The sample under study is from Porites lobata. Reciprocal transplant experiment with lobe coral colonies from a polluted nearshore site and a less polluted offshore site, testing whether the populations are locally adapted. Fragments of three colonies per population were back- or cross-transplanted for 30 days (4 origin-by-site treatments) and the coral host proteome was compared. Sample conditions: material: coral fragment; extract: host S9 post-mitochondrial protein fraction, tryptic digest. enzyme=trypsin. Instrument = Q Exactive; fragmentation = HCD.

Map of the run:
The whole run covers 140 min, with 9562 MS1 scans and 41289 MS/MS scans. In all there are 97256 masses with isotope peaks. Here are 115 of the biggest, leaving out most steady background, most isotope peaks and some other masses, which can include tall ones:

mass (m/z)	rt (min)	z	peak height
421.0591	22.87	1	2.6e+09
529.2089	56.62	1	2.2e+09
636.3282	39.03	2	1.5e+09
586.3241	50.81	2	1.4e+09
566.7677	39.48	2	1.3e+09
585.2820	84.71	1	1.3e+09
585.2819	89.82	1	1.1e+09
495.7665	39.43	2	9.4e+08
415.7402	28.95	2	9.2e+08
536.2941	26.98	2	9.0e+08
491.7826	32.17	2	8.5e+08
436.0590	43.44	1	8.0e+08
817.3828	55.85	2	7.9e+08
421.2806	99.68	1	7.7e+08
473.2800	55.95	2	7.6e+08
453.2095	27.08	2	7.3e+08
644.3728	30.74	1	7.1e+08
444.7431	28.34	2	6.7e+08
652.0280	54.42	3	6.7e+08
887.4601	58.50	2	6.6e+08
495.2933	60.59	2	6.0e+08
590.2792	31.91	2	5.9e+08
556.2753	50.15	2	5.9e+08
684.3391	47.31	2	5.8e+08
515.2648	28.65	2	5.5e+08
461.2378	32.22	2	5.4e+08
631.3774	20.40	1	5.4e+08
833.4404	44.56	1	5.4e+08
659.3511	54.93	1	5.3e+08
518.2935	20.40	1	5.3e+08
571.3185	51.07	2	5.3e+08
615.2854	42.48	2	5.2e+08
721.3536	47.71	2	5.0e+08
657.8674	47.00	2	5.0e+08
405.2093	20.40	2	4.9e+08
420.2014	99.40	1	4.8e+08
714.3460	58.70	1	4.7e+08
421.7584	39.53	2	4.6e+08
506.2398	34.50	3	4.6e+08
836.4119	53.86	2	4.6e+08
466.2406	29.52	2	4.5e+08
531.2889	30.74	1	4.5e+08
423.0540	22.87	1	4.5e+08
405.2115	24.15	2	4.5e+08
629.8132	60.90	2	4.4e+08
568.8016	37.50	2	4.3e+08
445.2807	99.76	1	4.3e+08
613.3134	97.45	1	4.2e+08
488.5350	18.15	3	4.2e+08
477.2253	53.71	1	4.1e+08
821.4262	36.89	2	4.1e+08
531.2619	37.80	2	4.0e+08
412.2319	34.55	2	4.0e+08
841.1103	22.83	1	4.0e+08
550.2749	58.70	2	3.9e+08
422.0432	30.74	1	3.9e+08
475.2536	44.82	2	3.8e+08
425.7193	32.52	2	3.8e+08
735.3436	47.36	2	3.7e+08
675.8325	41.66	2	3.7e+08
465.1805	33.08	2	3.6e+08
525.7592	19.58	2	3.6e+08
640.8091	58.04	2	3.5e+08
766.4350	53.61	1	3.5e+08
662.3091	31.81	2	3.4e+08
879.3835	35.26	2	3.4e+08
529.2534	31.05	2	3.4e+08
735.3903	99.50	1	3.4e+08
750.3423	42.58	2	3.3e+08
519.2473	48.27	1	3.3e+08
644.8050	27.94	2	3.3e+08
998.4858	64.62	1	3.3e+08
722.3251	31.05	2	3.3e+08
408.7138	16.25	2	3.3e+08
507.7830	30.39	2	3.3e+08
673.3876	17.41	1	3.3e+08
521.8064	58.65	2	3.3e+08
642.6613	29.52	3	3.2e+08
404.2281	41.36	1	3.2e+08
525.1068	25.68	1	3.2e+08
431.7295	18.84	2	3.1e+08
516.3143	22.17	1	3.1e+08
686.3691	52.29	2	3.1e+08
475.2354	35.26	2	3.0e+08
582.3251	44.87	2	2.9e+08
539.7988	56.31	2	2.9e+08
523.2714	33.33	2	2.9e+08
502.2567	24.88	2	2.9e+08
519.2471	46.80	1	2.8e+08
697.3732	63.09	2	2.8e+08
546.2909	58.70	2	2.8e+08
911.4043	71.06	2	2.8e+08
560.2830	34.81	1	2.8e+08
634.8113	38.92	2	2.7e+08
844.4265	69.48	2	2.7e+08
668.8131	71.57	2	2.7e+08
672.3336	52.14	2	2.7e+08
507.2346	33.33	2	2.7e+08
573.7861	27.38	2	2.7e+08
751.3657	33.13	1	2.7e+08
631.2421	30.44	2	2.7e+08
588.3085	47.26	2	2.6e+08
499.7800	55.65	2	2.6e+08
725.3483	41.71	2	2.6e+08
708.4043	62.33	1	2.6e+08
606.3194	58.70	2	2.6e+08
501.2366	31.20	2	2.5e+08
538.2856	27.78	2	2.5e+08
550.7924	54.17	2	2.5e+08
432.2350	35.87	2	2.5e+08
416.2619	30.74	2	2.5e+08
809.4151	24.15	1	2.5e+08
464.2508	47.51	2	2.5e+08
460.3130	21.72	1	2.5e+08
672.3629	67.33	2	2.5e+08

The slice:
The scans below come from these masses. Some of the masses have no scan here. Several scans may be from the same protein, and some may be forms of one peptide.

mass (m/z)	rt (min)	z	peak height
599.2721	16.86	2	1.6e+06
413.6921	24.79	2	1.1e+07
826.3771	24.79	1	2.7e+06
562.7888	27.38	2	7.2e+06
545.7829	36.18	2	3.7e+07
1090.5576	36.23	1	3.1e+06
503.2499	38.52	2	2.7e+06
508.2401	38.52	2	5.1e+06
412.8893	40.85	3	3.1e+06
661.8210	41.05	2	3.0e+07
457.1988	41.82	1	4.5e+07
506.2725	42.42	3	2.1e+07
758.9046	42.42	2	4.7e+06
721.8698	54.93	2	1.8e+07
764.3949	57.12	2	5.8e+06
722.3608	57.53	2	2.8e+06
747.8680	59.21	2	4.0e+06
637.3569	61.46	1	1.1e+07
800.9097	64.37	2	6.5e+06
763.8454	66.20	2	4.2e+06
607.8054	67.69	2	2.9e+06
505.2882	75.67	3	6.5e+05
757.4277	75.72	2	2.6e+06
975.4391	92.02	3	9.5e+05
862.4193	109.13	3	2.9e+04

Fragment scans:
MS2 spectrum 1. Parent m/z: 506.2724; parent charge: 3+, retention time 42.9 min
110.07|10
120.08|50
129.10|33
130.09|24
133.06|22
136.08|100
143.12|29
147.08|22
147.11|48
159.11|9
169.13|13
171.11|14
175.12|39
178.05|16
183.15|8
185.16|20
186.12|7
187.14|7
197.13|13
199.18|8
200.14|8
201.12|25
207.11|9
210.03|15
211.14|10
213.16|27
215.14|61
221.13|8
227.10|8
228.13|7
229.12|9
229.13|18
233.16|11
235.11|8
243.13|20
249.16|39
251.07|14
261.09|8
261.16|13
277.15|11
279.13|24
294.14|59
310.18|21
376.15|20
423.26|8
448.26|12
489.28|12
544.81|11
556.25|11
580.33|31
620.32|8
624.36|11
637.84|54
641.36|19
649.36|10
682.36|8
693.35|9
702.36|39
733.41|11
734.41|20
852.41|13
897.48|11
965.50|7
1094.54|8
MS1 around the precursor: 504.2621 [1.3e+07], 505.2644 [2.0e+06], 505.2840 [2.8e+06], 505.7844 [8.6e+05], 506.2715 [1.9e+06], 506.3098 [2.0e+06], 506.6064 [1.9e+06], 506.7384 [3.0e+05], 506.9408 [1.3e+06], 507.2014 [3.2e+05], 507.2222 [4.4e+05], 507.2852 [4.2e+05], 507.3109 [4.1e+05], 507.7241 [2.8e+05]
Putative IDs:
#1 LEDGRPVTPELYK (confidence 0.99)
Source protein: malate synthase (PLOB_00011250, A0ABN8NE46)
Peak assignments: y1-H2O 129.10 | y1-NH3 130.09 | Imm-Y 136.08 | y2-NH3++ 147.08 | y1 147.11 | a2 215.14 | b2 243.13 | y2 310.18 | y3 423.26 | y10++ 580.33 | y11++ 637.84 | y5 649.36 | y12-H2O++ 693.35 | y12++ 702.36 | b9 965.50 | b10 1094.54

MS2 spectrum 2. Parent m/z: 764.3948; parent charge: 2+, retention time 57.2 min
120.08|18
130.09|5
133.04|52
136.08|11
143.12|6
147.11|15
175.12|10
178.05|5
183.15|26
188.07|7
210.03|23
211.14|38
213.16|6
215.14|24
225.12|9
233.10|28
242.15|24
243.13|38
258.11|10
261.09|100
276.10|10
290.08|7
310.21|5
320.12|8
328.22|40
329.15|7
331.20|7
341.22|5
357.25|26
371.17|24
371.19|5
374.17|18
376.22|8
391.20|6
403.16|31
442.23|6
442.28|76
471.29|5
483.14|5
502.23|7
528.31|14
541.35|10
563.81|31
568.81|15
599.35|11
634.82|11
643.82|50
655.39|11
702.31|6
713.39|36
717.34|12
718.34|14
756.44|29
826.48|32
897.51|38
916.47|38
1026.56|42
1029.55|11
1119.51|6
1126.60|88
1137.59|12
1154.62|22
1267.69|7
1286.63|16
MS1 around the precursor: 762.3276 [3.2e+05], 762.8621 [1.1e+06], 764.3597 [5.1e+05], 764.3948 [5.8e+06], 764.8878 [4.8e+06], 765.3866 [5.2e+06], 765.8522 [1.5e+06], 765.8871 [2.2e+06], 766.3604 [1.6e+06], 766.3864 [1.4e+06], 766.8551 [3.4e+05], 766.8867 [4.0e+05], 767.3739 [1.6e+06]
Putative IDs:
#1 MEIQEAINAGNPIK (confidence 0.99)
Source protein: malate synthase (PLOB_00011250, A0ABN8NE46)
Peak assignments: y1-NH3 130.09 | y1 147.11 | a2 233.10 | b2 261.09 | internal QEA 329.15 | y3 357.25 | internal EIQ 371.19 | b3 374.17 | internal IQEA 442.23 | y4 471.29 | b4 502.23 | y5 528.31 | y11-H2O++ 568.81 | y6 599.35 | b6 702.31 | y7 713.39 | y8 826.48 | y9 897.51 | y10 1026.56 | y11-NH3 1137.59 | y11 1154.62 | y12 1267.69

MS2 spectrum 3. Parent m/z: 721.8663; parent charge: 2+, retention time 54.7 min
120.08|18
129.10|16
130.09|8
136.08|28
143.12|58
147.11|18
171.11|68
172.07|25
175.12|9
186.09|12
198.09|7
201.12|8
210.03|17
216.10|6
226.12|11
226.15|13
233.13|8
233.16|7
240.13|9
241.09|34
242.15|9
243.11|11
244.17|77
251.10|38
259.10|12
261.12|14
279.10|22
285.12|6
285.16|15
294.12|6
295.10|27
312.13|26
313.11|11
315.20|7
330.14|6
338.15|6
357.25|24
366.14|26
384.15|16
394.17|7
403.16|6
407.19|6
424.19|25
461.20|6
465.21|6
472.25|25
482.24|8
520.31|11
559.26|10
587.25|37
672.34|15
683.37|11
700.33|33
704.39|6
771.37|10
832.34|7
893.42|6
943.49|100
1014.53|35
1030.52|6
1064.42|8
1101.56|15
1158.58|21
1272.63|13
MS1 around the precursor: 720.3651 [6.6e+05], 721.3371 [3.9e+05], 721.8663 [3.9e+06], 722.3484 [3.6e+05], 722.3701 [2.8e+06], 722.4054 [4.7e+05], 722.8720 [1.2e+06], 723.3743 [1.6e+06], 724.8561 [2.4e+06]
Putative IDs:
#1 VANGSAPYYYLPK (confidence 0.90)
Source protein: malate synthase (PLOB_00011250, A0ABN8NE46)
Peak assignments: y1-H2O 129.10 | y1-NH3 130.09 | Imm-Y 136.08 | a2 143.12 | y1 147.11 | b2 171.11 | internal NG 172.07 | internal AN 186.09 | internal GSA-H2O 198.09 | internal GSA 216.10 | y2-H2O 226.15 | internal PY-CO 233.13 | internal NGS-H2O 241.09 | internal ANG 243.11 | y2 244.17 | internal NGS 259.10 | internal PY 261.12 | b3 285.16 | internal ANGS 330.14 | y3 357.25 | internal PYY 424.19 | y7++ 472.25 | b6-H2O 482.24 | y4 520.31 | internal PYYY 587.25 | y12++ 672.34 | y5 683.37 | internal PYYYL 700.33 | y7 943.49 | y8 1014.53 | y9 1101.56 | y10 1158.58 | y11 1272.63

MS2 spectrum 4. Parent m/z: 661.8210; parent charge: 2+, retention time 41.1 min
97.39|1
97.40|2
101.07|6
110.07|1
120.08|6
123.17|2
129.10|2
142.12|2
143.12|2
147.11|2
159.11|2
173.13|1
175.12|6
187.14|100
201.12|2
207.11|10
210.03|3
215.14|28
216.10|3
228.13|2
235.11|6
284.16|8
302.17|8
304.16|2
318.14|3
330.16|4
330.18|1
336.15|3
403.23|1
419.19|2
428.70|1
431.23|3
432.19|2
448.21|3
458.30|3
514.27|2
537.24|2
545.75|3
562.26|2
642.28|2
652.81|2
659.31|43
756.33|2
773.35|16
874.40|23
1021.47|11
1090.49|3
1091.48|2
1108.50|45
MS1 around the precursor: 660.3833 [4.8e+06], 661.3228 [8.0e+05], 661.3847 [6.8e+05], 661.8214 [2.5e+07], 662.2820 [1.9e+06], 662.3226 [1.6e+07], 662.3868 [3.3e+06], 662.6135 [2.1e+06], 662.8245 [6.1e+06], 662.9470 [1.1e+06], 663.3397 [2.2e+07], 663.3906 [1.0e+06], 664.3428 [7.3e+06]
Putative IDs:
#1 TISFTNPNGSER (confidence 0.99)
Source protein: malate synthase (PLOB_00011250, A0ABN8NE46)
Peak assignments: Imm-F 120.08 | internal IS-CO 173.13 | y1 175.12 | a2 187.14 | internal IS 201.12 | internal SF-CO 207.11 | b2 215.14 | internal TN 216.10 | internal SF 235.11 | b3-H2O 284.16 | b3 302.17 | y2 304.16 | internal SFT-H2O 318.14 | y6++ 330.16 | internal SFT 336.15 | y8-H2O++ 428.70 | b4-H2O 431.23 | y4 448.21 | y10-H2O++ 545.75 | y5 562.26 | y6-NH3 642.28 | prec-H2O++ 652.81 | y6 659.31 | y7-NH3 756.33 | y7 773.35 | y8 874.40 | y9 1021.47 | y10-H2O 1090.49 | y10-NH3 1091.48 | y10 1108.50

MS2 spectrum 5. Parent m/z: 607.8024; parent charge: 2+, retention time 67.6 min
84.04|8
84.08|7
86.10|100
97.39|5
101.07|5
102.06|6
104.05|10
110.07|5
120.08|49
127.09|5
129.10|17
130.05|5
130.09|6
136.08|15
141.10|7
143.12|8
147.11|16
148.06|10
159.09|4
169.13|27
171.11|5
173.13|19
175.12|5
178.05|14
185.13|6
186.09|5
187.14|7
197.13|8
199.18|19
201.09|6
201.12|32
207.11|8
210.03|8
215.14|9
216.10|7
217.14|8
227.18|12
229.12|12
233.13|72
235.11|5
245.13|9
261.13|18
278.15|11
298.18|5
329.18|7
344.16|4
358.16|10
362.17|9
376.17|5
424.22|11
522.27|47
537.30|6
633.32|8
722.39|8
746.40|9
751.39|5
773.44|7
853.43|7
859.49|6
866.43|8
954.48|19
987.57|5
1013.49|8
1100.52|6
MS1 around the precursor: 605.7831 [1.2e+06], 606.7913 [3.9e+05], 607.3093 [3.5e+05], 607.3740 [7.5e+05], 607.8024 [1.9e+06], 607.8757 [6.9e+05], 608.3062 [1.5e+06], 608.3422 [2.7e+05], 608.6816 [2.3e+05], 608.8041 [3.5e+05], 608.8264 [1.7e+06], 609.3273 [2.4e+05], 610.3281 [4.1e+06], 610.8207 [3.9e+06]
Putative IDs:
#1 M[Oxidation]ITMTVPFMK (confidence 0.99)
Source protein: malate synthase (PLOB_00011250, A0ABN8NE46)
Peak assignments: Imm-K-NH3 84.08 | Imm-L/I 86.10 | Imm-M 104.05 | Imm-F 120.08 | y1-H2O 129.10 | y1-NH3 130.09 | y1 147.11 | internal TV-CO 173.13 | internal IT-CO 187.14 | b2-CH4SO 197.13 | internal TV 201.12 | internal IT 215.14 | a2 233.13 | internal PF 245.13 | b2 261.13 | y2 278.15 | b3-CH4SO 298.18 | b3-H2O 344.16 | b3 362.17 | internal PFM 376.17 | y4 522.27 | y6 722.39 | y7 853.43 | y8 954.48

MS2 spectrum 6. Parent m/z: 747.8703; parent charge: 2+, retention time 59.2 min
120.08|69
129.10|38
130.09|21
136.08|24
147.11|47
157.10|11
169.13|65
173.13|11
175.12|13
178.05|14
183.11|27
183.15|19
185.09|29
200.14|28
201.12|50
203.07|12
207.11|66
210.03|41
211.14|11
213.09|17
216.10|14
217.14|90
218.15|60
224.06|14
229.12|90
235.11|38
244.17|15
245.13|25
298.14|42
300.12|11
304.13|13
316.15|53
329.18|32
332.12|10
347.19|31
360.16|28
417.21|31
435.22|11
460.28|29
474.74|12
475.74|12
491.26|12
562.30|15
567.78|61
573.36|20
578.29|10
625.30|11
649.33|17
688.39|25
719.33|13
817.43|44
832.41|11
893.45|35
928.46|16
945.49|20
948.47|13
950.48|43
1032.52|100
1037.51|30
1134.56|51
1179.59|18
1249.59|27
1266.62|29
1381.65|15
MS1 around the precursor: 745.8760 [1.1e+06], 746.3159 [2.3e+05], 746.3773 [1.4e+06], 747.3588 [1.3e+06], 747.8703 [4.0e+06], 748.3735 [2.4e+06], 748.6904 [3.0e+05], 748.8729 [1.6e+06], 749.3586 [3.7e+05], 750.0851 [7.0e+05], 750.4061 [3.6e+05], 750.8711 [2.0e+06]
Putative IDs:
#1 LDSFSQEDLLEAK (confidence 0.99)
Source protein: carbamoyl-phosphate synthase (ammonia) (PLOB_00015111, A0ABN8R4X2)
Peak assignments: Imm-F 120.08 | y1-H2O 129.10 | y1-NH3 130.09 | y1 147.11 | y2-H2O 200.14 | a2 201.12 | internal DS 203.07 | internal SF-CO 207.11 | internal SQ 216.10 | y2 218.15 | b2 229.12 | internal SF 235.11 | b3-H2O 298.14 | b3 316.15 | y3-H2O 329.18 | y3 347.19 | y4 460.28 | y5 573.36 | y11-NH3++ 625.30 | y6 688.39 | y7 817.43 | y8-NH3 928.46 | y8 945.49 | y9 1032.52 | y10 1179.59 | y11-NH3 1249.59 | y11 1266.62 | y12 1381.65

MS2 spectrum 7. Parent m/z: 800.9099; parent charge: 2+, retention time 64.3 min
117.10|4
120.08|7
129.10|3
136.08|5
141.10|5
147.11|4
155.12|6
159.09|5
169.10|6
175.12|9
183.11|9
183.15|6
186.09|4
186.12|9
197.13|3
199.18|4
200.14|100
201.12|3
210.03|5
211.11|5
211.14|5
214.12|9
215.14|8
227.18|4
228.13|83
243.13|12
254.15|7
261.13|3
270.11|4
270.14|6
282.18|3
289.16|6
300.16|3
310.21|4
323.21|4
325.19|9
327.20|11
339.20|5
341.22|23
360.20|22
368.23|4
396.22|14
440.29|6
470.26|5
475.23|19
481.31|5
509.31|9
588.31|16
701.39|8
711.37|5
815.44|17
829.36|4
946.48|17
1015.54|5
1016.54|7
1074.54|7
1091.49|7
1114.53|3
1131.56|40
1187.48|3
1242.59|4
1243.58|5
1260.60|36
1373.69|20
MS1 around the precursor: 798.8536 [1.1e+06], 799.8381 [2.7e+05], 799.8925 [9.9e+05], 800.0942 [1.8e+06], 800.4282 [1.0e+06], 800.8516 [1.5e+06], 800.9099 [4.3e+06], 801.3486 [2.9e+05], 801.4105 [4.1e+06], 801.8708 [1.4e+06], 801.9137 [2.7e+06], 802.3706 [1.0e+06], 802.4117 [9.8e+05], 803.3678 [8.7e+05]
Putative IDs:
#1 NIIEGQMNLLDANR (confidence 0.99)
Source protein: malate synthase (PLOB_00011250, A0ABN8NE46)
Peak assignments: y1 175.12 | internal GQ 186.09 | internal II-CO 199.18 | a2 200.14 | b2-NH3 211.11 | internal IE-CO 215.14 | internal II 227.18 | b2 228.13 | internal IE 243.13 | y2 289.16 | internal IEG 300.16 | b3-H2O 323.21 | b3 341.22 | y3 360.20 | b4 470.26 | y4 475.23 | y5 588.31 | y6 701.39 | y7 815.44 | y8 946.48 | y9 1074.54 | y10-NH3 1114.53 | y10 1131.56 | y11-H2O 1242.59 | y11-NH3 1243.58 | y11 1260.60 | y12 1373.69

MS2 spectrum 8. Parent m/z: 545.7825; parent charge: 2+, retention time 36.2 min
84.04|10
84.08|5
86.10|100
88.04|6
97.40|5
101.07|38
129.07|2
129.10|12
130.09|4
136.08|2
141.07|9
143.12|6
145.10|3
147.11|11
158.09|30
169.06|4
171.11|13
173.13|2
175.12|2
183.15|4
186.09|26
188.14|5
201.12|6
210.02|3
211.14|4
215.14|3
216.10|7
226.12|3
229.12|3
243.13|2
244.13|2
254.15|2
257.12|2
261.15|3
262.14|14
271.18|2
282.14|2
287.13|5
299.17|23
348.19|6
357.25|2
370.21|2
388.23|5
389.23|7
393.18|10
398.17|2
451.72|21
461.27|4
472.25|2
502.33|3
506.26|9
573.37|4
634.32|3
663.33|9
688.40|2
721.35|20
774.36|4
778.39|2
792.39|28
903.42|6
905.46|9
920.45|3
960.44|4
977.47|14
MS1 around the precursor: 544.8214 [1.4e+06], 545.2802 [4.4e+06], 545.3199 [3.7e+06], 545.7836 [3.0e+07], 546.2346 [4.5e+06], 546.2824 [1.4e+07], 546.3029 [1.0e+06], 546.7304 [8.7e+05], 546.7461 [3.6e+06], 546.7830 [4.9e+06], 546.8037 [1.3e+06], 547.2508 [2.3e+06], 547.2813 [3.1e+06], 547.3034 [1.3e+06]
Putative IDs:
#1 LGQASQLMDK (confidence 0.99)
Source protein: malate synthase (PLOB_00011250, A0ABN8NE46)
Peak assignments: Imm-Q-NH3 84.04 | Imm-K-NH3 84.08 | Imm-L/I 86.10 | Imm-D 88.04 | Imm-Q 101.07 | y1-H2O 129.10 | y1-NH3 130.09 | a2 143.12 | y1 147.11 | internal GQ-CO 158.09 | b2 171.11 | internal GQ 186.09 | internal SQ 216.10 | y2-H2O 244.13 | internal GQA 257.12 | y2 262.14 | a3 271.18 | b3-NH3 282.14 | internal QAS 287.13 | b3 299.17 | b4 370.21 | y3 393.18 | y8-H2O++ 451.72 | y4 506.26 | y5 634.32 | y6 721.35 | y7 792.39 | y8-NH3 903.42 | y8 920.45 | y9-NH3 960.44 | y9 977.47

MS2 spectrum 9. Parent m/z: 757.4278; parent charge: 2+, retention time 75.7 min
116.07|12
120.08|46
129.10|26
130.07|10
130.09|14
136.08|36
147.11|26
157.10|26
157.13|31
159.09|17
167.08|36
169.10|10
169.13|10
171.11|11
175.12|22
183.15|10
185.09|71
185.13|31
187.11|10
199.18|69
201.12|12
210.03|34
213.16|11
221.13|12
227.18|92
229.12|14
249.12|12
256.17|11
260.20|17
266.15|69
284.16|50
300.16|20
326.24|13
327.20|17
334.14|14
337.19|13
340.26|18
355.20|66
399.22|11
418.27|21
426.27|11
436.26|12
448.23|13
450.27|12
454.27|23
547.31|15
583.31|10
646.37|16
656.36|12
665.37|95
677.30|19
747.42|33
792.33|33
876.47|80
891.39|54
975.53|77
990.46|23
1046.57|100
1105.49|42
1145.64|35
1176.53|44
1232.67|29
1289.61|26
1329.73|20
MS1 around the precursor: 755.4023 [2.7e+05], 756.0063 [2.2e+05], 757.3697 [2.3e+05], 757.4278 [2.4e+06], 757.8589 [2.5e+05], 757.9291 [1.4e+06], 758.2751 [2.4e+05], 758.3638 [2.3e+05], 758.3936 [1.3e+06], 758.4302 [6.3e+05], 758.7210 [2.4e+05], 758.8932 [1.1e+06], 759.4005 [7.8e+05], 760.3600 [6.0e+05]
Putative IDs:
#1 IAPSVAVETVESALK (confidence 0.99)
Source protein: carbamoyl-phosphate synthase (ammonia) (PLOB_00015111, A0ABN8R4X2)
Peak assignments: y1-H2O 129.10 | y1-NH3 130.09 | y1 147.11 | a2 157.13 | b2 185.13 | y2 260.20 | internal PSV-H2O 266.15 | internal PSV 284.16 | internal AVE 300.16 | internal APSV 355.20 | internal VAVE 399.22 | y4 418.27 | b5-H2O 450.27 | internal PSVAV 454.27 | y5 547.31 | internal PSVAVE 583.31 | y6 646.37 | y13-H2O++ 656.36 | y13++ 665.37 | y7 747.42 | y8 876.47 | y9 975.53 | y10 1046.57 | y11 1145.64 | y12 1232.67 | y13 1329.73

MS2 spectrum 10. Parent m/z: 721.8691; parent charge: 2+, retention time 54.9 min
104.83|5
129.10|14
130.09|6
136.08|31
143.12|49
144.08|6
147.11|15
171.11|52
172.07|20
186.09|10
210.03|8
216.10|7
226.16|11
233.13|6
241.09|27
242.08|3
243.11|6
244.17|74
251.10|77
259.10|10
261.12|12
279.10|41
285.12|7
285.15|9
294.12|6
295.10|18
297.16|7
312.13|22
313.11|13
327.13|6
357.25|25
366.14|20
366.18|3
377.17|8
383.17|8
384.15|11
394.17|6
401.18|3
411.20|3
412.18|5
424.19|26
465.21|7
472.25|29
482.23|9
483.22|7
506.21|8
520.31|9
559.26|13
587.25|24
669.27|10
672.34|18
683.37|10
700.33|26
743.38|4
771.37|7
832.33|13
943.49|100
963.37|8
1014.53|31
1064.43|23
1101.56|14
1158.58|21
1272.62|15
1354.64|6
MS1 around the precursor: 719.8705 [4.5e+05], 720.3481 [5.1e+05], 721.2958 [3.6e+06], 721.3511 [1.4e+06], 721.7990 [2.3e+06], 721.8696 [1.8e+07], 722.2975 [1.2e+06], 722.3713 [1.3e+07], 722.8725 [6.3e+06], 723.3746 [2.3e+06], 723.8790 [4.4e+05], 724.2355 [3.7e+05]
Same precursor as scan 3 and at about the same time. The peaks in common include that scan's y5, y7, y7++, y8, y9, y10, y11 and y12++.
Putative IDs:
#1 VANGSAPYYYLPK (confidence 0.99)
Source protein: malate synthase (PLOB_00011250, A0ABN8NE46)
Peak assignments: y1-H2O 129.10 | y1-NH3 130.09 | Imm-Y 136.08 | a2 143.12 | internal NG-CO 144.08 | y1 147.11 | b2 171.11 | internal NG 172.07 | internal AN 186.09 | internal GSA 216.10 | y2-H2O 226.16 | internal PY-CO 233.13 | internal NGS-H2O 241.09 | internal ANG 243.11 | y2 244.17 | internal NGS 259.10 | internal PY 261.12 | b3 285.15 | internal YY 327.13 | y3 357.25 | b5-H2O 411.20 | b5-NH3 412.18 | internal PYY 424.19 | y7++ 472.25 | b6-H2O 482.23 | b6-NH3 483.22 | y4 520.31 | internal PYYY 587.25 | y12++ 672.34 | y5 683.37 | internal PYYYL 700.33 | y7 943.49 | y8 1014.53 | y9 1101.56 | y10 1158.58 | y11 1272.62

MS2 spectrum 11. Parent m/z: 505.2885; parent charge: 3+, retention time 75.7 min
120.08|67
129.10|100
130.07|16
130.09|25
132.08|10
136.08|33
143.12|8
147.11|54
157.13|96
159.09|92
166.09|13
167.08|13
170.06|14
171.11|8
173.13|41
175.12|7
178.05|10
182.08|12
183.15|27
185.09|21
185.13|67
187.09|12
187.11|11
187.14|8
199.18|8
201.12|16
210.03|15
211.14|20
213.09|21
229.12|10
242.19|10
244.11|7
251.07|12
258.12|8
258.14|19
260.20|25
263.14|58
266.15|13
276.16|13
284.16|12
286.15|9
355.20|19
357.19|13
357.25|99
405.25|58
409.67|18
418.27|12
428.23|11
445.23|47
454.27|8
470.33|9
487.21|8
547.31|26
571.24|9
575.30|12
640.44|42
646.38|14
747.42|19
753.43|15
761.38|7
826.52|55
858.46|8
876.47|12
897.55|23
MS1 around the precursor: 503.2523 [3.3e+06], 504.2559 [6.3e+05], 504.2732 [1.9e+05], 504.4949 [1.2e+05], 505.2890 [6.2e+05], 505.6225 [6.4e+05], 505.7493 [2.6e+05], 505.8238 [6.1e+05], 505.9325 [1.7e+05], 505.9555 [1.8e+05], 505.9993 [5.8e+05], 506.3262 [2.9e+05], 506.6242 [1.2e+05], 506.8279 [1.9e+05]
Same neutral mass as scan 9, at another charge and at about the same time. The peaks in common include scan 9's b2, y1, y2, y4, y5, y6, y7 and y8.
Putative IDs:
#1 IAPSVAVETVESALK (confidence 0.99)
Source protein: carbamoyl-phosphate synthase (ammonia) (PLOB_00015111, A0ABN8R4X2)
Peak assignments: y1-H2O 129.10 | y1-NH3 130.09 | y1 147.11 | a2 157.13 | b2 185.13 | y4-NH3++ 201.12 | y2-H2O 242.19 | internal SVA 258.14 | y2 260.20 | internal PSV-H2O 266.15 | internal PSV 284.16 | internal APSV 355.20 | y4 418.27 | internal PSVAV 454.27 | y5 547.31 | y6 646.38 | y7 747.42 | y8-H2O 858.46 | y8 876.47
Looks chimeric with: IAWGLIPIK, charge 2, m/z 505.82; its peaks: y3 357.25 | b4 428.23 | y4 470.33 | y6 640.44 | y7 826.52 | y8 897.55

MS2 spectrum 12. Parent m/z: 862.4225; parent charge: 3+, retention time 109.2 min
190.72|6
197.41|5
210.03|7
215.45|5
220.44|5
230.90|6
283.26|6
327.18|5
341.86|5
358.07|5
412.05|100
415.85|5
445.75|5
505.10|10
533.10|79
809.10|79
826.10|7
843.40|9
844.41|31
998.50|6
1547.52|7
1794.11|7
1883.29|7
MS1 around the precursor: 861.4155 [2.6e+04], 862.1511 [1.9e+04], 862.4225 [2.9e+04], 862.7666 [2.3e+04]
Putative IDs: not identified

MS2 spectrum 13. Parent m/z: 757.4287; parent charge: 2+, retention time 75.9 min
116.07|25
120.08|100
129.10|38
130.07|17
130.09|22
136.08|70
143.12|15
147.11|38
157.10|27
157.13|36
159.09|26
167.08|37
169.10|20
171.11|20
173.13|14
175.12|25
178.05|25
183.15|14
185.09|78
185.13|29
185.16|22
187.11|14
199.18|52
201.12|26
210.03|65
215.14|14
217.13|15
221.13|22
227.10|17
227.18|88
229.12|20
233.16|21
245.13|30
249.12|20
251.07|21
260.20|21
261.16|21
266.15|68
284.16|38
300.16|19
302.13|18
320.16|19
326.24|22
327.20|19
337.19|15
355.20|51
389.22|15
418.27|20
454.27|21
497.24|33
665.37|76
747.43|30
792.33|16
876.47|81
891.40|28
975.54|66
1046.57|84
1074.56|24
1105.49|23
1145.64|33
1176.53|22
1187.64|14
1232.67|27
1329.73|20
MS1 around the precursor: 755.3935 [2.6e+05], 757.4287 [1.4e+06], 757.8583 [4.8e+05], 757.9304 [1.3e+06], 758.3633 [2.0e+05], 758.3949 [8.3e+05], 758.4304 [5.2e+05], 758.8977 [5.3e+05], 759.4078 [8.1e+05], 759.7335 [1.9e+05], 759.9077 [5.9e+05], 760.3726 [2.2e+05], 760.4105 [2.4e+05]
The same neutral mass as scan 11, in a different charge state and at about the same time. Recurring here: scan 11's b2, y1, y2, y4, y7 and y8.
Putative IDs:
#1 IAPSVAVETVESALK (confidence 0.99)
Source protein: carbamoyl-phosphate synthase (ammonia) (PLOB_00015111, A0ABN8R4X2)
Peak assignments: y1-H2O 129.10 | y1-NH3 130.09 | y1 147.11 | a2 157.13 | b2 185.13 | y2 260.20 | internal PSV-H2O 266.15 | internal PSV 284.16 | internal AVE 300.16 | internal APSV 355.20 | y4 418.27 | internal PSVAV 454.27 | y13++ 665.37 | y7 747.43 | y8 876.47 | y9 975.54 | y10 1046.57 | y11 1145.64 | y12 1232.67 | y13 1329.73

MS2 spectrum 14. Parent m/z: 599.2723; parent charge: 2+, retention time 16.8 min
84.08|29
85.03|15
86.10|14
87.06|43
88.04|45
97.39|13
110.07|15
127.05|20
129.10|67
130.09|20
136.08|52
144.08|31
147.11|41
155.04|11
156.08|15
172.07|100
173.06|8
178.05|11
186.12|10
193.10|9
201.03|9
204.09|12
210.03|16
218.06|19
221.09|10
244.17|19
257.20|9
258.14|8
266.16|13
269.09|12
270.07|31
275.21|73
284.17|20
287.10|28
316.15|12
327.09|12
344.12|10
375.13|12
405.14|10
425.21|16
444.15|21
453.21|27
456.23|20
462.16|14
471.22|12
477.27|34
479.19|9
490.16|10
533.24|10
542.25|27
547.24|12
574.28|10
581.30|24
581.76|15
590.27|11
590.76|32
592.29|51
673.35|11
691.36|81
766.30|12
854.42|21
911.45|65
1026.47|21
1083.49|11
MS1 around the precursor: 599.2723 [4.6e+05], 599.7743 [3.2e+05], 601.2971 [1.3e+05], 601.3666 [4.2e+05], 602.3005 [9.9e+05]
Putative IDs:
#1 NGDGYVDSDKK (confidence 0.99)
Source protein: Selenoprotein W (PLOB_00029496, A0ABN8NY43)
Peak assignments: Imm-K-NH3 84.08 | a1 87.06 | Imm-D 88.04 | y1-H2O 129.10 | y1-NH3 130.09 | Imm-Y 136.08 | a2 144.08 | y1 147.11 | b2-NH3 155.04 | b2 172.07 | internal GD 173.06 | internal GY-CO 193.10 | internal GY 221.09 | y2-H2O 257.20 | b3-H2O 269.09 | b3-NH3 270.07 | y2 275.21 | b3 287.10 | b4-NH3 327.09 | b4 344.12 | y8++ 456.23 | y4 477.27 | b5-NH3 490.16 | y10-H2O++ 533.24 | y10++ 542.25 | y5-H2O 574.28 | prec-H2O++ 590.27 | prec-NH3++ 590.76 | y5 592.29 | y6-H2O 673.35 | y6 691.36 | y7 854.42 | y8 911.45 | y9 1026.47 | y10 1083.49

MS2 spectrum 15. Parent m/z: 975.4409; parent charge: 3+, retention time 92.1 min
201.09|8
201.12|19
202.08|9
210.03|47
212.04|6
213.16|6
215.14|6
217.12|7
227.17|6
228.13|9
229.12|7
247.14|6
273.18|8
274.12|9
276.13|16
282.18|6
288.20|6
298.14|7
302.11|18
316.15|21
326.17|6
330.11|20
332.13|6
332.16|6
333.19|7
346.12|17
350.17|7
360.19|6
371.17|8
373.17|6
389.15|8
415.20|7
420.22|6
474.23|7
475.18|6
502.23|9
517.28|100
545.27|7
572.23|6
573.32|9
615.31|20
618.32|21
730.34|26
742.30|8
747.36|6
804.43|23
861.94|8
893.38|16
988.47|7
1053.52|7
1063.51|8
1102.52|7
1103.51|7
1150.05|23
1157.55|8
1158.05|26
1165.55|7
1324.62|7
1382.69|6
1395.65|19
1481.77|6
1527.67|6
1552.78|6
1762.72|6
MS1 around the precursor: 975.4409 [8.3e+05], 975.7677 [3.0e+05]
Putative IDs:
#1 M[Oxidation]VINALNSGADMYMADFEDSLTPSWK as its M+2 isotope (confidence 0.90)
Source protein: malate synthase (PLOB_00011250, A0ABN8NE46)
Peak assignments: internal DSL-H2O 298.14 | internal DSL 316.15 | y2 333.19 | b3 360.19 | internal PSW 371.17 | y3 420.22 | b4 474.23 | y4 517.28 | b5 545.27 | y5 618.32 | b11 1102.52 | y11 1324.62 | y12 1395.65 | b14 1527.67

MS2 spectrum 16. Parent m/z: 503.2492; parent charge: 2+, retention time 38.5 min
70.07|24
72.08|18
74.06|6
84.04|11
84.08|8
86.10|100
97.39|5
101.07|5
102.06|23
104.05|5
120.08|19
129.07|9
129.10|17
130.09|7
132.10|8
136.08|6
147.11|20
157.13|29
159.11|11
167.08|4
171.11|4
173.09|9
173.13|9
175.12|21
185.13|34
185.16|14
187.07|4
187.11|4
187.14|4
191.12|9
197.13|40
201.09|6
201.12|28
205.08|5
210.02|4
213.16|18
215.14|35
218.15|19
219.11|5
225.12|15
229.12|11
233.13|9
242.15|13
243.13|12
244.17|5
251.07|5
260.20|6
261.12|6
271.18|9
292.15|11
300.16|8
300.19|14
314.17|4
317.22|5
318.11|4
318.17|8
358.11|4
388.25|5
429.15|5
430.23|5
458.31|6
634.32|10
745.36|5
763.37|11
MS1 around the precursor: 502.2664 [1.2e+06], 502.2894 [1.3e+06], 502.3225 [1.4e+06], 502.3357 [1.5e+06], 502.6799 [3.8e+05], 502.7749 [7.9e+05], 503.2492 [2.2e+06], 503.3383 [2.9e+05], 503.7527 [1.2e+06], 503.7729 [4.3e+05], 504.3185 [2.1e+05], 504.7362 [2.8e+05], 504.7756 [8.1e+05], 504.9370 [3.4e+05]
Putative IDs:
#1 EIEMDAVAK (confidence 0.95)
Source protein: carbamoyl-phosphate synthase (ammonia) (PLOB_00015111, A0ABN8R4X2)
Peak assignments: Imm-V 72.08 | Imm-E-H2O 84.04 | Imm-K-NH3 84.08 | Imm-L/I 86.10 | a1 102.06 | Imm-M 104.05 | y1-H2O 129.10 | y1-NH3 130.09 | y1 147.11 | internal AV 171.11 | internal DA 187.07 | y2-NH3 201.12 | a2 215.14 | y2 218.15 | b2-H2O 225.12 | internal AVA 242.15 | b2 243.13 | y3-NH3 300.19 | y3 317.22 | internal MDA 318.11 | y4 388.25 | y6 634.32 | y7-H2O 745.36 | y7 763.37

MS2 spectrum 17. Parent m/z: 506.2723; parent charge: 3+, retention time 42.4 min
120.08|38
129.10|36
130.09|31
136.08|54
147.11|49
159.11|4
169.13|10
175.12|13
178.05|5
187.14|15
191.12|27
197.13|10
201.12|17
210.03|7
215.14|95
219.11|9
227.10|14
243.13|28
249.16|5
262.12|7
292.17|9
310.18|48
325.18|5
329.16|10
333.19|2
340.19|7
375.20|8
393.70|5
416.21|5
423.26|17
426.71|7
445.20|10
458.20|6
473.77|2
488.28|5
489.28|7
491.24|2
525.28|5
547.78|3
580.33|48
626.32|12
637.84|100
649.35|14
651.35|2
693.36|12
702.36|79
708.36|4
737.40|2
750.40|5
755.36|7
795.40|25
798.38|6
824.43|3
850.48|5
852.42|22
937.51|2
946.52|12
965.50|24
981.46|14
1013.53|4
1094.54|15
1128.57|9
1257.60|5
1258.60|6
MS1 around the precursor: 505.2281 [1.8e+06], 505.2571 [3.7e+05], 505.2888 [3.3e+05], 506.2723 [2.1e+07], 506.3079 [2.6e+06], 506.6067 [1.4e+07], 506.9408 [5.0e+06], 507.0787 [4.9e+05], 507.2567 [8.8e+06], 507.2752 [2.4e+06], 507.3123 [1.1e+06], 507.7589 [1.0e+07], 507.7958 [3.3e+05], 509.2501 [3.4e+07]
Same precursor as scan 1 and at about the same time. Recurring here: scan 1's b10, y1, y2, y3, y5, y10++, y11++ and y12++.
Putative IDs:
#1 LEDGRPVTPELYK (confidence 0.99)
Source protein: malate synthase (PLOB_00011250, A0ABN8NE46)
Peak assignments: y1-H2O 129.10 | y1-NH3 130.09 | Imm-Y 136.08 | y1 147.11 | internal PV-CO 169.13 | internal PV 197.13 | internal VT 201.12 | a2 215.14 | internal PE 227.10 | b2 243.13 | y2-H2O 292.17 | y2 310.18 | y5++ 325.18 | internal DGR 329.16 | internal PEL 340.19 | b7-H2O++ 375.20 | y3 423.26 | internal EDGR 458.20 | y8++ 473.77 | b10++ 547.78 | y10++ 580.33 | y11++ 637.84 | y5 649.35 | y12-H2O++ 693.36 | y12++ 702.36 | y6 750.40 | a9 937.51 | y8 946.52 | b9 965.50 | b10 1094.54

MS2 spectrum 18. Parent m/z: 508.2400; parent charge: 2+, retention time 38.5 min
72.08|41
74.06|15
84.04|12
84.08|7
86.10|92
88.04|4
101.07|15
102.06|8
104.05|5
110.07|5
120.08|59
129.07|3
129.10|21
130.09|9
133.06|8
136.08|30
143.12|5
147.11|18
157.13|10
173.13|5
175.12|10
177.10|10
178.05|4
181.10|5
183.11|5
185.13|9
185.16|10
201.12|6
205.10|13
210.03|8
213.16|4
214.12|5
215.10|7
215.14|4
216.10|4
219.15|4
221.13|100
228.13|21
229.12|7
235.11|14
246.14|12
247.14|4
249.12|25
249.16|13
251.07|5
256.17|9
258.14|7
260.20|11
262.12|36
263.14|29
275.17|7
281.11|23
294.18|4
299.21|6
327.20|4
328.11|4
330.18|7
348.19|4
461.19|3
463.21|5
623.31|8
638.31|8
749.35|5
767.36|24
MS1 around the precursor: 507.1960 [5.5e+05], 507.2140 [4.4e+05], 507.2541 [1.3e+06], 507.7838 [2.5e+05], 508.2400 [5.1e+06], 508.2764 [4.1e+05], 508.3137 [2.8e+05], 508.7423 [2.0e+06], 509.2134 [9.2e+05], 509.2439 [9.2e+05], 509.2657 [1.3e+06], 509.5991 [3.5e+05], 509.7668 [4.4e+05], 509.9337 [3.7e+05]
Putative IDs:
#1 TFEESFQK (confidence 0.70)
Source protein: carbamoyl-phosphate synthase (ammonia) (PLOB_00015111, A0ABN8R4X2), if the peptide is right
Peak assignments: a1 74.06 | Imm-E-H2O 84.04 | Imm-K-NH3 84.08 | Imm-Q 101.07 | Imm-E 102.06 | Imm-F 120.08 | y1-H2O 129.10 | y1-NH3 130.09 | y1 147.11 | a2 221.13 | b2 249.12 | y2-NH3 258.14 | y2 275.17 | y5 638.31 | y6-H2O 749.35 | y6 767.36

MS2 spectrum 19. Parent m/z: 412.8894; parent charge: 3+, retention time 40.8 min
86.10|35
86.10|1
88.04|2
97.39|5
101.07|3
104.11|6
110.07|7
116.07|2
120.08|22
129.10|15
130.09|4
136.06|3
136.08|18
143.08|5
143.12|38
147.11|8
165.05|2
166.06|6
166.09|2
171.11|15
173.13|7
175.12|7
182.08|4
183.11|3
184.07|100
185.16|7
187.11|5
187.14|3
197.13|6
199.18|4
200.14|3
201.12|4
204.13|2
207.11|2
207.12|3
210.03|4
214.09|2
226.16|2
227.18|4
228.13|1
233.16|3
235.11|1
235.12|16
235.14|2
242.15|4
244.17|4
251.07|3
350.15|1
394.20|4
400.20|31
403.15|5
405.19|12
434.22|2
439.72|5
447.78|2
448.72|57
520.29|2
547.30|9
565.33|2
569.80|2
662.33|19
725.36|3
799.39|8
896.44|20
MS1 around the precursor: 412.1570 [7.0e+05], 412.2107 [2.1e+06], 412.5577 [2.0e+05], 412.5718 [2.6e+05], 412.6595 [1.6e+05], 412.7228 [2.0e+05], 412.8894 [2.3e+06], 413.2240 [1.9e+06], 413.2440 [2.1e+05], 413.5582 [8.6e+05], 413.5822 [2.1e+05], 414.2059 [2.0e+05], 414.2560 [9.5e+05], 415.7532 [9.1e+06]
Putative IDs:
#1 VAAVPHDLQMR (confidence 0.99)
Source protein: malate synthase (PLOB_00011250, A0ABN8NE46)
Peak assignments: Imm-L/I 86.10 | Imm-D 88.04 | Imm-Q 101.07 | Imm-H 110.07 | internal AA 143.08 | a2 143.12 | b2 171.11 | y1 175.12 | internal VP 197.13 | internal PH-CO 207.12 | internal PH 235.12 | b3 242.15 | internal PHD 350.15 | y6++ 400.20 | y3 434.22 | y7-H2O++ 439.72 | y7++ 448.72 | y4 547.30 | y5 662.33 | y6 799.39 | y7 896.44

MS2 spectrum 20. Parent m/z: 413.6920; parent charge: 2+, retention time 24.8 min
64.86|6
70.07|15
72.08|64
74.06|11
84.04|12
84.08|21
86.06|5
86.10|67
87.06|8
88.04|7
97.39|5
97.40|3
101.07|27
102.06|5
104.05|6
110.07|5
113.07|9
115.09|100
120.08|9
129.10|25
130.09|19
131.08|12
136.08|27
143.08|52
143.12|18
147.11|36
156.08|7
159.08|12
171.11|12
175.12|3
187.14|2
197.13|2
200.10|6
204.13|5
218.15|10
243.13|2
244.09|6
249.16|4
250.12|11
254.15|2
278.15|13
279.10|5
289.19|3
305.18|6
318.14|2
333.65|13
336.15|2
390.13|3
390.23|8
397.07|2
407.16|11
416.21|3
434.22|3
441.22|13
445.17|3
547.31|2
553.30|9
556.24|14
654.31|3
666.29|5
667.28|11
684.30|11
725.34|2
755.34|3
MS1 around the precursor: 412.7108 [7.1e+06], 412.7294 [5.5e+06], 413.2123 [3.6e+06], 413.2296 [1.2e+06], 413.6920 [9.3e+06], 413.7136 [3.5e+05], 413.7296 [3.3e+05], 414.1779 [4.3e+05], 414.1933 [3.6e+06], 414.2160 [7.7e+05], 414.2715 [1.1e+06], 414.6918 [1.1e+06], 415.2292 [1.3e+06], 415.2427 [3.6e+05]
Putative IDs:
#1 AAQDYMK (confidence 0.99)
Source protein: malate synthase (PLOB_00011250, A0ABN8NE46)
Peak assignments: Imm-Q-NH3 84.04 | Imm-K-NH3 84.08 | Imm-D 88.04 | Imm-Q 101.07 | Imm-M 104.05 | a2 115.09 | y1-H2O 129.10 | y1-NH3 130.09 | Imm-Y 136.08 | b2 143.08 | y1 147.11 | y2 278.15 | y5-H2O++ 333.65 | internal QDY 407.16 | y3 441.22 | y4 556.24 | y5-H2O 666.29 | y5-NH3 667.28 | y5 684.30 | y6 755.34

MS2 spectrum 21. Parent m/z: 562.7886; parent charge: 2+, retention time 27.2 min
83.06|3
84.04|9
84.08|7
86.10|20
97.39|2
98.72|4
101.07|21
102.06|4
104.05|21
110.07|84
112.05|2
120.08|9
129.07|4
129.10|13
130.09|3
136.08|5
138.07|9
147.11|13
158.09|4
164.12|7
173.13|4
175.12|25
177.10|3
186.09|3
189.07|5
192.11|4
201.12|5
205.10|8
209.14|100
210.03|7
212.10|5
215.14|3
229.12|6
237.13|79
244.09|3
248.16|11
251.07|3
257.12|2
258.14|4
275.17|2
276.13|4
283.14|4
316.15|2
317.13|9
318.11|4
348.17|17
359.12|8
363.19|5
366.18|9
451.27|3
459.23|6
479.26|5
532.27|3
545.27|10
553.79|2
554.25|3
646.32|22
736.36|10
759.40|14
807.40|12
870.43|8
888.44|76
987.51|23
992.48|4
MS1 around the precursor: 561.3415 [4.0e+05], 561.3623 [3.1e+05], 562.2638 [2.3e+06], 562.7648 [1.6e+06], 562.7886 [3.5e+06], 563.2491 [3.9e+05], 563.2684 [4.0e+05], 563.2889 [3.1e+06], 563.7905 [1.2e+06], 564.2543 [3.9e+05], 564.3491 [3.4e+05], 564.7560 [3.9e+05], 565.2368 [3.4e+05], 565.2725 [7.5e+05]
Putative IDs:
#1 HVEITGPTDR (confidence 0.99)
Source protein: malate synthase (PLOB_00011250, A0ABN8NE46)
Peak assignments: Imm-E-H2O 84.04 | Imm-L/I 86.10 | Imm-E 102.06 | Imm-H 110.07 | y1-NH3 158.09 | y1 175.12 | internal VE-CO 201.12 | a2 209.14 | internal IT 215.14 | internal VE 229.12 | b2 237.13 | b3-H2O 348.17 | b3 366.18 | a4 451.27 | b4 479.26 | y5 545.27 | prec-H2O++ 553.79 | y6 646.32 | y7 759.40 | y8-H2O 870.43 | y8 888.44 | y9 987.51

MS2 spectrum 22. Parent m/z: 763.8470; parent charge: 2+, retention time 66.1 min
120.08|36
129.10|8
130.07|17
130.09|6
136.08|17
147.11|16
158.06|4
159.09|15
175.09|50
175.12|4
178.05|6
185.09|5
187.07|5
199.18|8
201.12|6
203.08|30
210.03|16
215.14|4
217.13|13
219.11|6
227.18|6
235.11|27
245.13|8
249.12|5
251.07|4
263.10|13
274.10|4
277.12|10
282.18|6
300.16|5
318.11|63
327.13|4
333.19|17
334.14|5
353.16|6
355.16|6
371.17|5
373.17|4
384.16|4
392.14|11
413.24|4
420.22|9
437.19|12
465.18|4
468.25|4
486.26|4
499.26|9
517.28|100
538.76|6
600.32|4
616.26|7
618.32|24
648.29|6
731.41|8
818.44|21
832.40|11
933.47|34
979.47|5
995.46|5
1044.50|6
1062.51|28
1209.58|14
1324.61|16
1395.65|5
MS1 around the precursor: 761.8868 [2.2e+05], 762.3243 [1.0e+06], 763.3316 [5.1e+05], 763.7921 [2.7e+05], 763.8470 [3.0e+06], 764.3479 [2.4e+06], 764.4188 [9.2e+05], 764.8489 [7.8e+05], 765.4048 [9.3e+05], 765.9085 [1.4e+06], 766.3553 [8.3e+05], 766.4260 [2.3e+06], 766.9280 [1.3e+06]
Putative IDs:
#1 MADFEDSLTPSWK (confidence 0.99)
Source protein: malate synthase (PLOB_00011250, A0ABN8NE46)
Peak assignments: Imm-F 120.08 | y1-H2O 129.10 | y1-NH3 130.09 | y1 147.11 | Imm-W 159.09 | a2 175.09 | internal PS 185.09 | internal AD 187.07 | internal SL 201.12 | b2 203.08 | internal LT 215.14 | internal DF-CO 235.11 | internal FE-CO 249.12 | internal DF 263.10 | internal FE 277.12 | b3 318.11 | y2 333.19 | internal ADF 334.14 | internal PSW-H2O 353.16 | internal PSW 371.17 | internal DFE 392.14 | y3 420.22 | a4 437.19 | b4 465.18 | y4-H2O 499.26 | y4 517.28 | y5-H2O 600.32 | y5 618.32 | y6 731.41 | y7 818.44 | y8 933.47 | y9-H2O 1044.50 | y9 1062.51 | y10 1209.58 | y11 1324.61 | y12 1395.65

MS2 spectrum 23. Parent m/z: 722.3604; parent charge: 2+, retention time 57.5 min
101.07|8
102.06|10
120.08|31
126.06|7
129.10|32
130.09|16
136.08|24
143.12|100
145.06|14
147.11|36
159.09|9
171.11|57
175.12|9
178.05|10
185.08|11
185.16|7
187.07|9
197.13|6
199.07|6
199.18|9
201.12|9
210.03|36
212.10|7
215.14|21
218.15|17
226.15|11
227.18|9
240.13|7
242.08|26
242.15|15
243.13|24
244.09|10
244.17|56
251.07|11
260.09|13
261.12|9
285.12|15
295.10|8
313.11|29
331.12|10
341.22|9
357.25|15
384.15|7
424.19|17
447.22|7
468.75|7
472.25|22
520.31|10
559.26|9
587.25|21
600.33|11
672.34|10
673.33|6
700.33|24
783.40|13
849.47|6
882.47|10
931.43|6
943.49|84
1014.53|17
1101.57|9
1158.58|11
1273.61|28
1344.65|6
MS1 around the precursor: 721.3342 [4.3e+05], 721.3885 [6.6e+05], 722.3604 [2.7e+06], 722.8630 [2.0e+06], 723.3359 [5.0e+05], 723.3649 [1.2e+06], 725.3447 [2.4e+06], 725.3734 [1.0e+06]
Against scan 10, this peptide measures about 0.98 Da heavier. Recurring here: scan 10's y2, y3, y4, y7, y7++, y8, y9 and y10. Moved by the same mass: that scan's y11 to 1273.61.
Putative IDs:
#1 VAN[Deamidated]GSAPYYYLPK (confidence 0.99)
Source protein: malate synthase (PLOB_00011250, A0ABN8NE46)
Peak assignments: y1-H2O 129.10 | y1-NH3 130.09 | Imm-Y 136.08 | a2 143.12 | internal GS 145.06 | y1 147.11 | b2 171.11 | internal AN[Deamidated] 187.07 | y2-H2O 226.15 | internal N[Deamidated]GS-H2O 242.08 | internal AN[Deamidated]G 244.09 | y2 244.17 | internal N[Deamidated]GS 260.09 | internal PY 261.12 | internal AN[Deamidated]GS 331.12 | y3 357.25 | internal PYY 424.19 | y7++ 472.25 | y4 520.31 | internal PYYY 587.25 | internal PYYYL 700.33 | y7 943.49 | y8 1014.53 | y9 1101.57 | y10 1158.58 | y11 1273.61 | y12 1344.65

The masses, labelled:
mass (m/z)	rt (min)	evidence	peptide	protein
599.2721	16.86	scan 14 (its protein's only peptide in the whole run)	NGDGYVDSDKK	Selenoprotein W (A0ABN8NY43) (rests on one peptide)
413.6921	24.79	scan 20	AAQDYMK	malate synthase (A0ABN8NE46)
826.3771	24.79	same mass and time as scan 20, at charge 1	AAQDYMK	malate synthase (A0ABN8NE46)
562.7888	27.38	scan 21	HVEITGPTDR	malate synthase (A0ABN8NE46)
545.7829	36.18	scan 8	LGQASQLMDK	malate synthase (A0ABN8NE46)
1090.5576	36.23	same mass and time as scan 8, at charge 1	LGQASQLMDK	malate synthase (A0ABN8NE46)
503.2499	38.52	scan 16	EIEMDAVAK	carbamoyl-phosphate synthase (ammonia) (A0ABN8R4X2)
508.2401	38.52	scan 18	TFEESFQK (uncertain)	carbamoyl-phosphate synthase (ammonia) (A0ABN8R4X2), if the peptide is right
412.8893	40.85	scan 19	VAAVPHDLQMR	malate synthase (A0ABN8NE46)
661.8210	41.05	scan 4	TISFTNPNGSER	malate synthase (A0ABN8NE46)
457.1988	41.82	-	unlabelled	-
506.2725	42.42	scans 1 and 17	LEDGRPVTPELYK	malate synthase (A0ABN8NE46)
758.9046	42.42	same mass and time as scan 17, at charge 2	LEDGRPVTPELYK	malate synthase (A0ABN8NE46)
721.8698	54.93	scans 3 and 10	VANGSAPYYYLPK	malate synthase (A0ABN8NE46)
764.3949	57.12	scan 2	MEIQEAINAGNPIK	malate synthase (A0ABN8NE46)
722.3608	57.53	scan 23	VAN[Deamidated]GSAPYYYLPK	malate synthase (A0ABN8NE46)
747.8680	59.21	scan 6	LDSFSQEDLLEAK	carbamoyl-phosphate synthase (ammonia) (A0ABN8R4X2)
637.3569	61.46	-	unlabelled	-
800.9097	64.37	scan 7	NIIEGQMNLLDANR	malate synthase (A0ABN8NE46)
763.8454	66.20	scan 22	MADFEDSLTPSWK	malate synthase (A0ABN8NE46)
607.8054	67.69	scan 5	M[Oxidation]ITMTVPFMK	malate synthase (A0ABN8NE46)
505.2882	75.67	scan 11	IAPSVAVETVESALK	carbamoyl-phosphate synthase (ammonia) (A0ABN8R4X2)
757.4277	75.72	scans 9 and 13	IAPSVAVETVESALK	carbamoyl-phosphate synthase (ammonia) (A0ABN8R4X2)
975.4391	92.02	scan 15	M[Oxidation]VINALNSGADMYMADFEDSLTPSWK as its M+2 isotope	malate synthase (A0ABN8NE46)
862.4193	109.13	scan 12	unlabelled	-

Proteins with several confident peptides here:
- Scans 1, 2, 3, 4, 5, 7, 8, 10, 15, 17, 19, 20, 21, 22 and 23: 12 peptides of malate synthase (PLOB_00011250, A0ABN8NE46). These scans cover residues 48-61, 73-93, 95-134, 136-147, 196-208, 224-230, 293-302, 463-475 and 493-502 of its 528 residues.
- Scans 6, 9, 11, 13 and 16: 3 peptides of carbamoyl-phosphate synthase (ammonia) (PLOB_00015111, A0ABN8R4X2). These scans cover residues 549-563, 884-896 and 1163-1171 of its 1487 residues. Scan 18 may belong here too.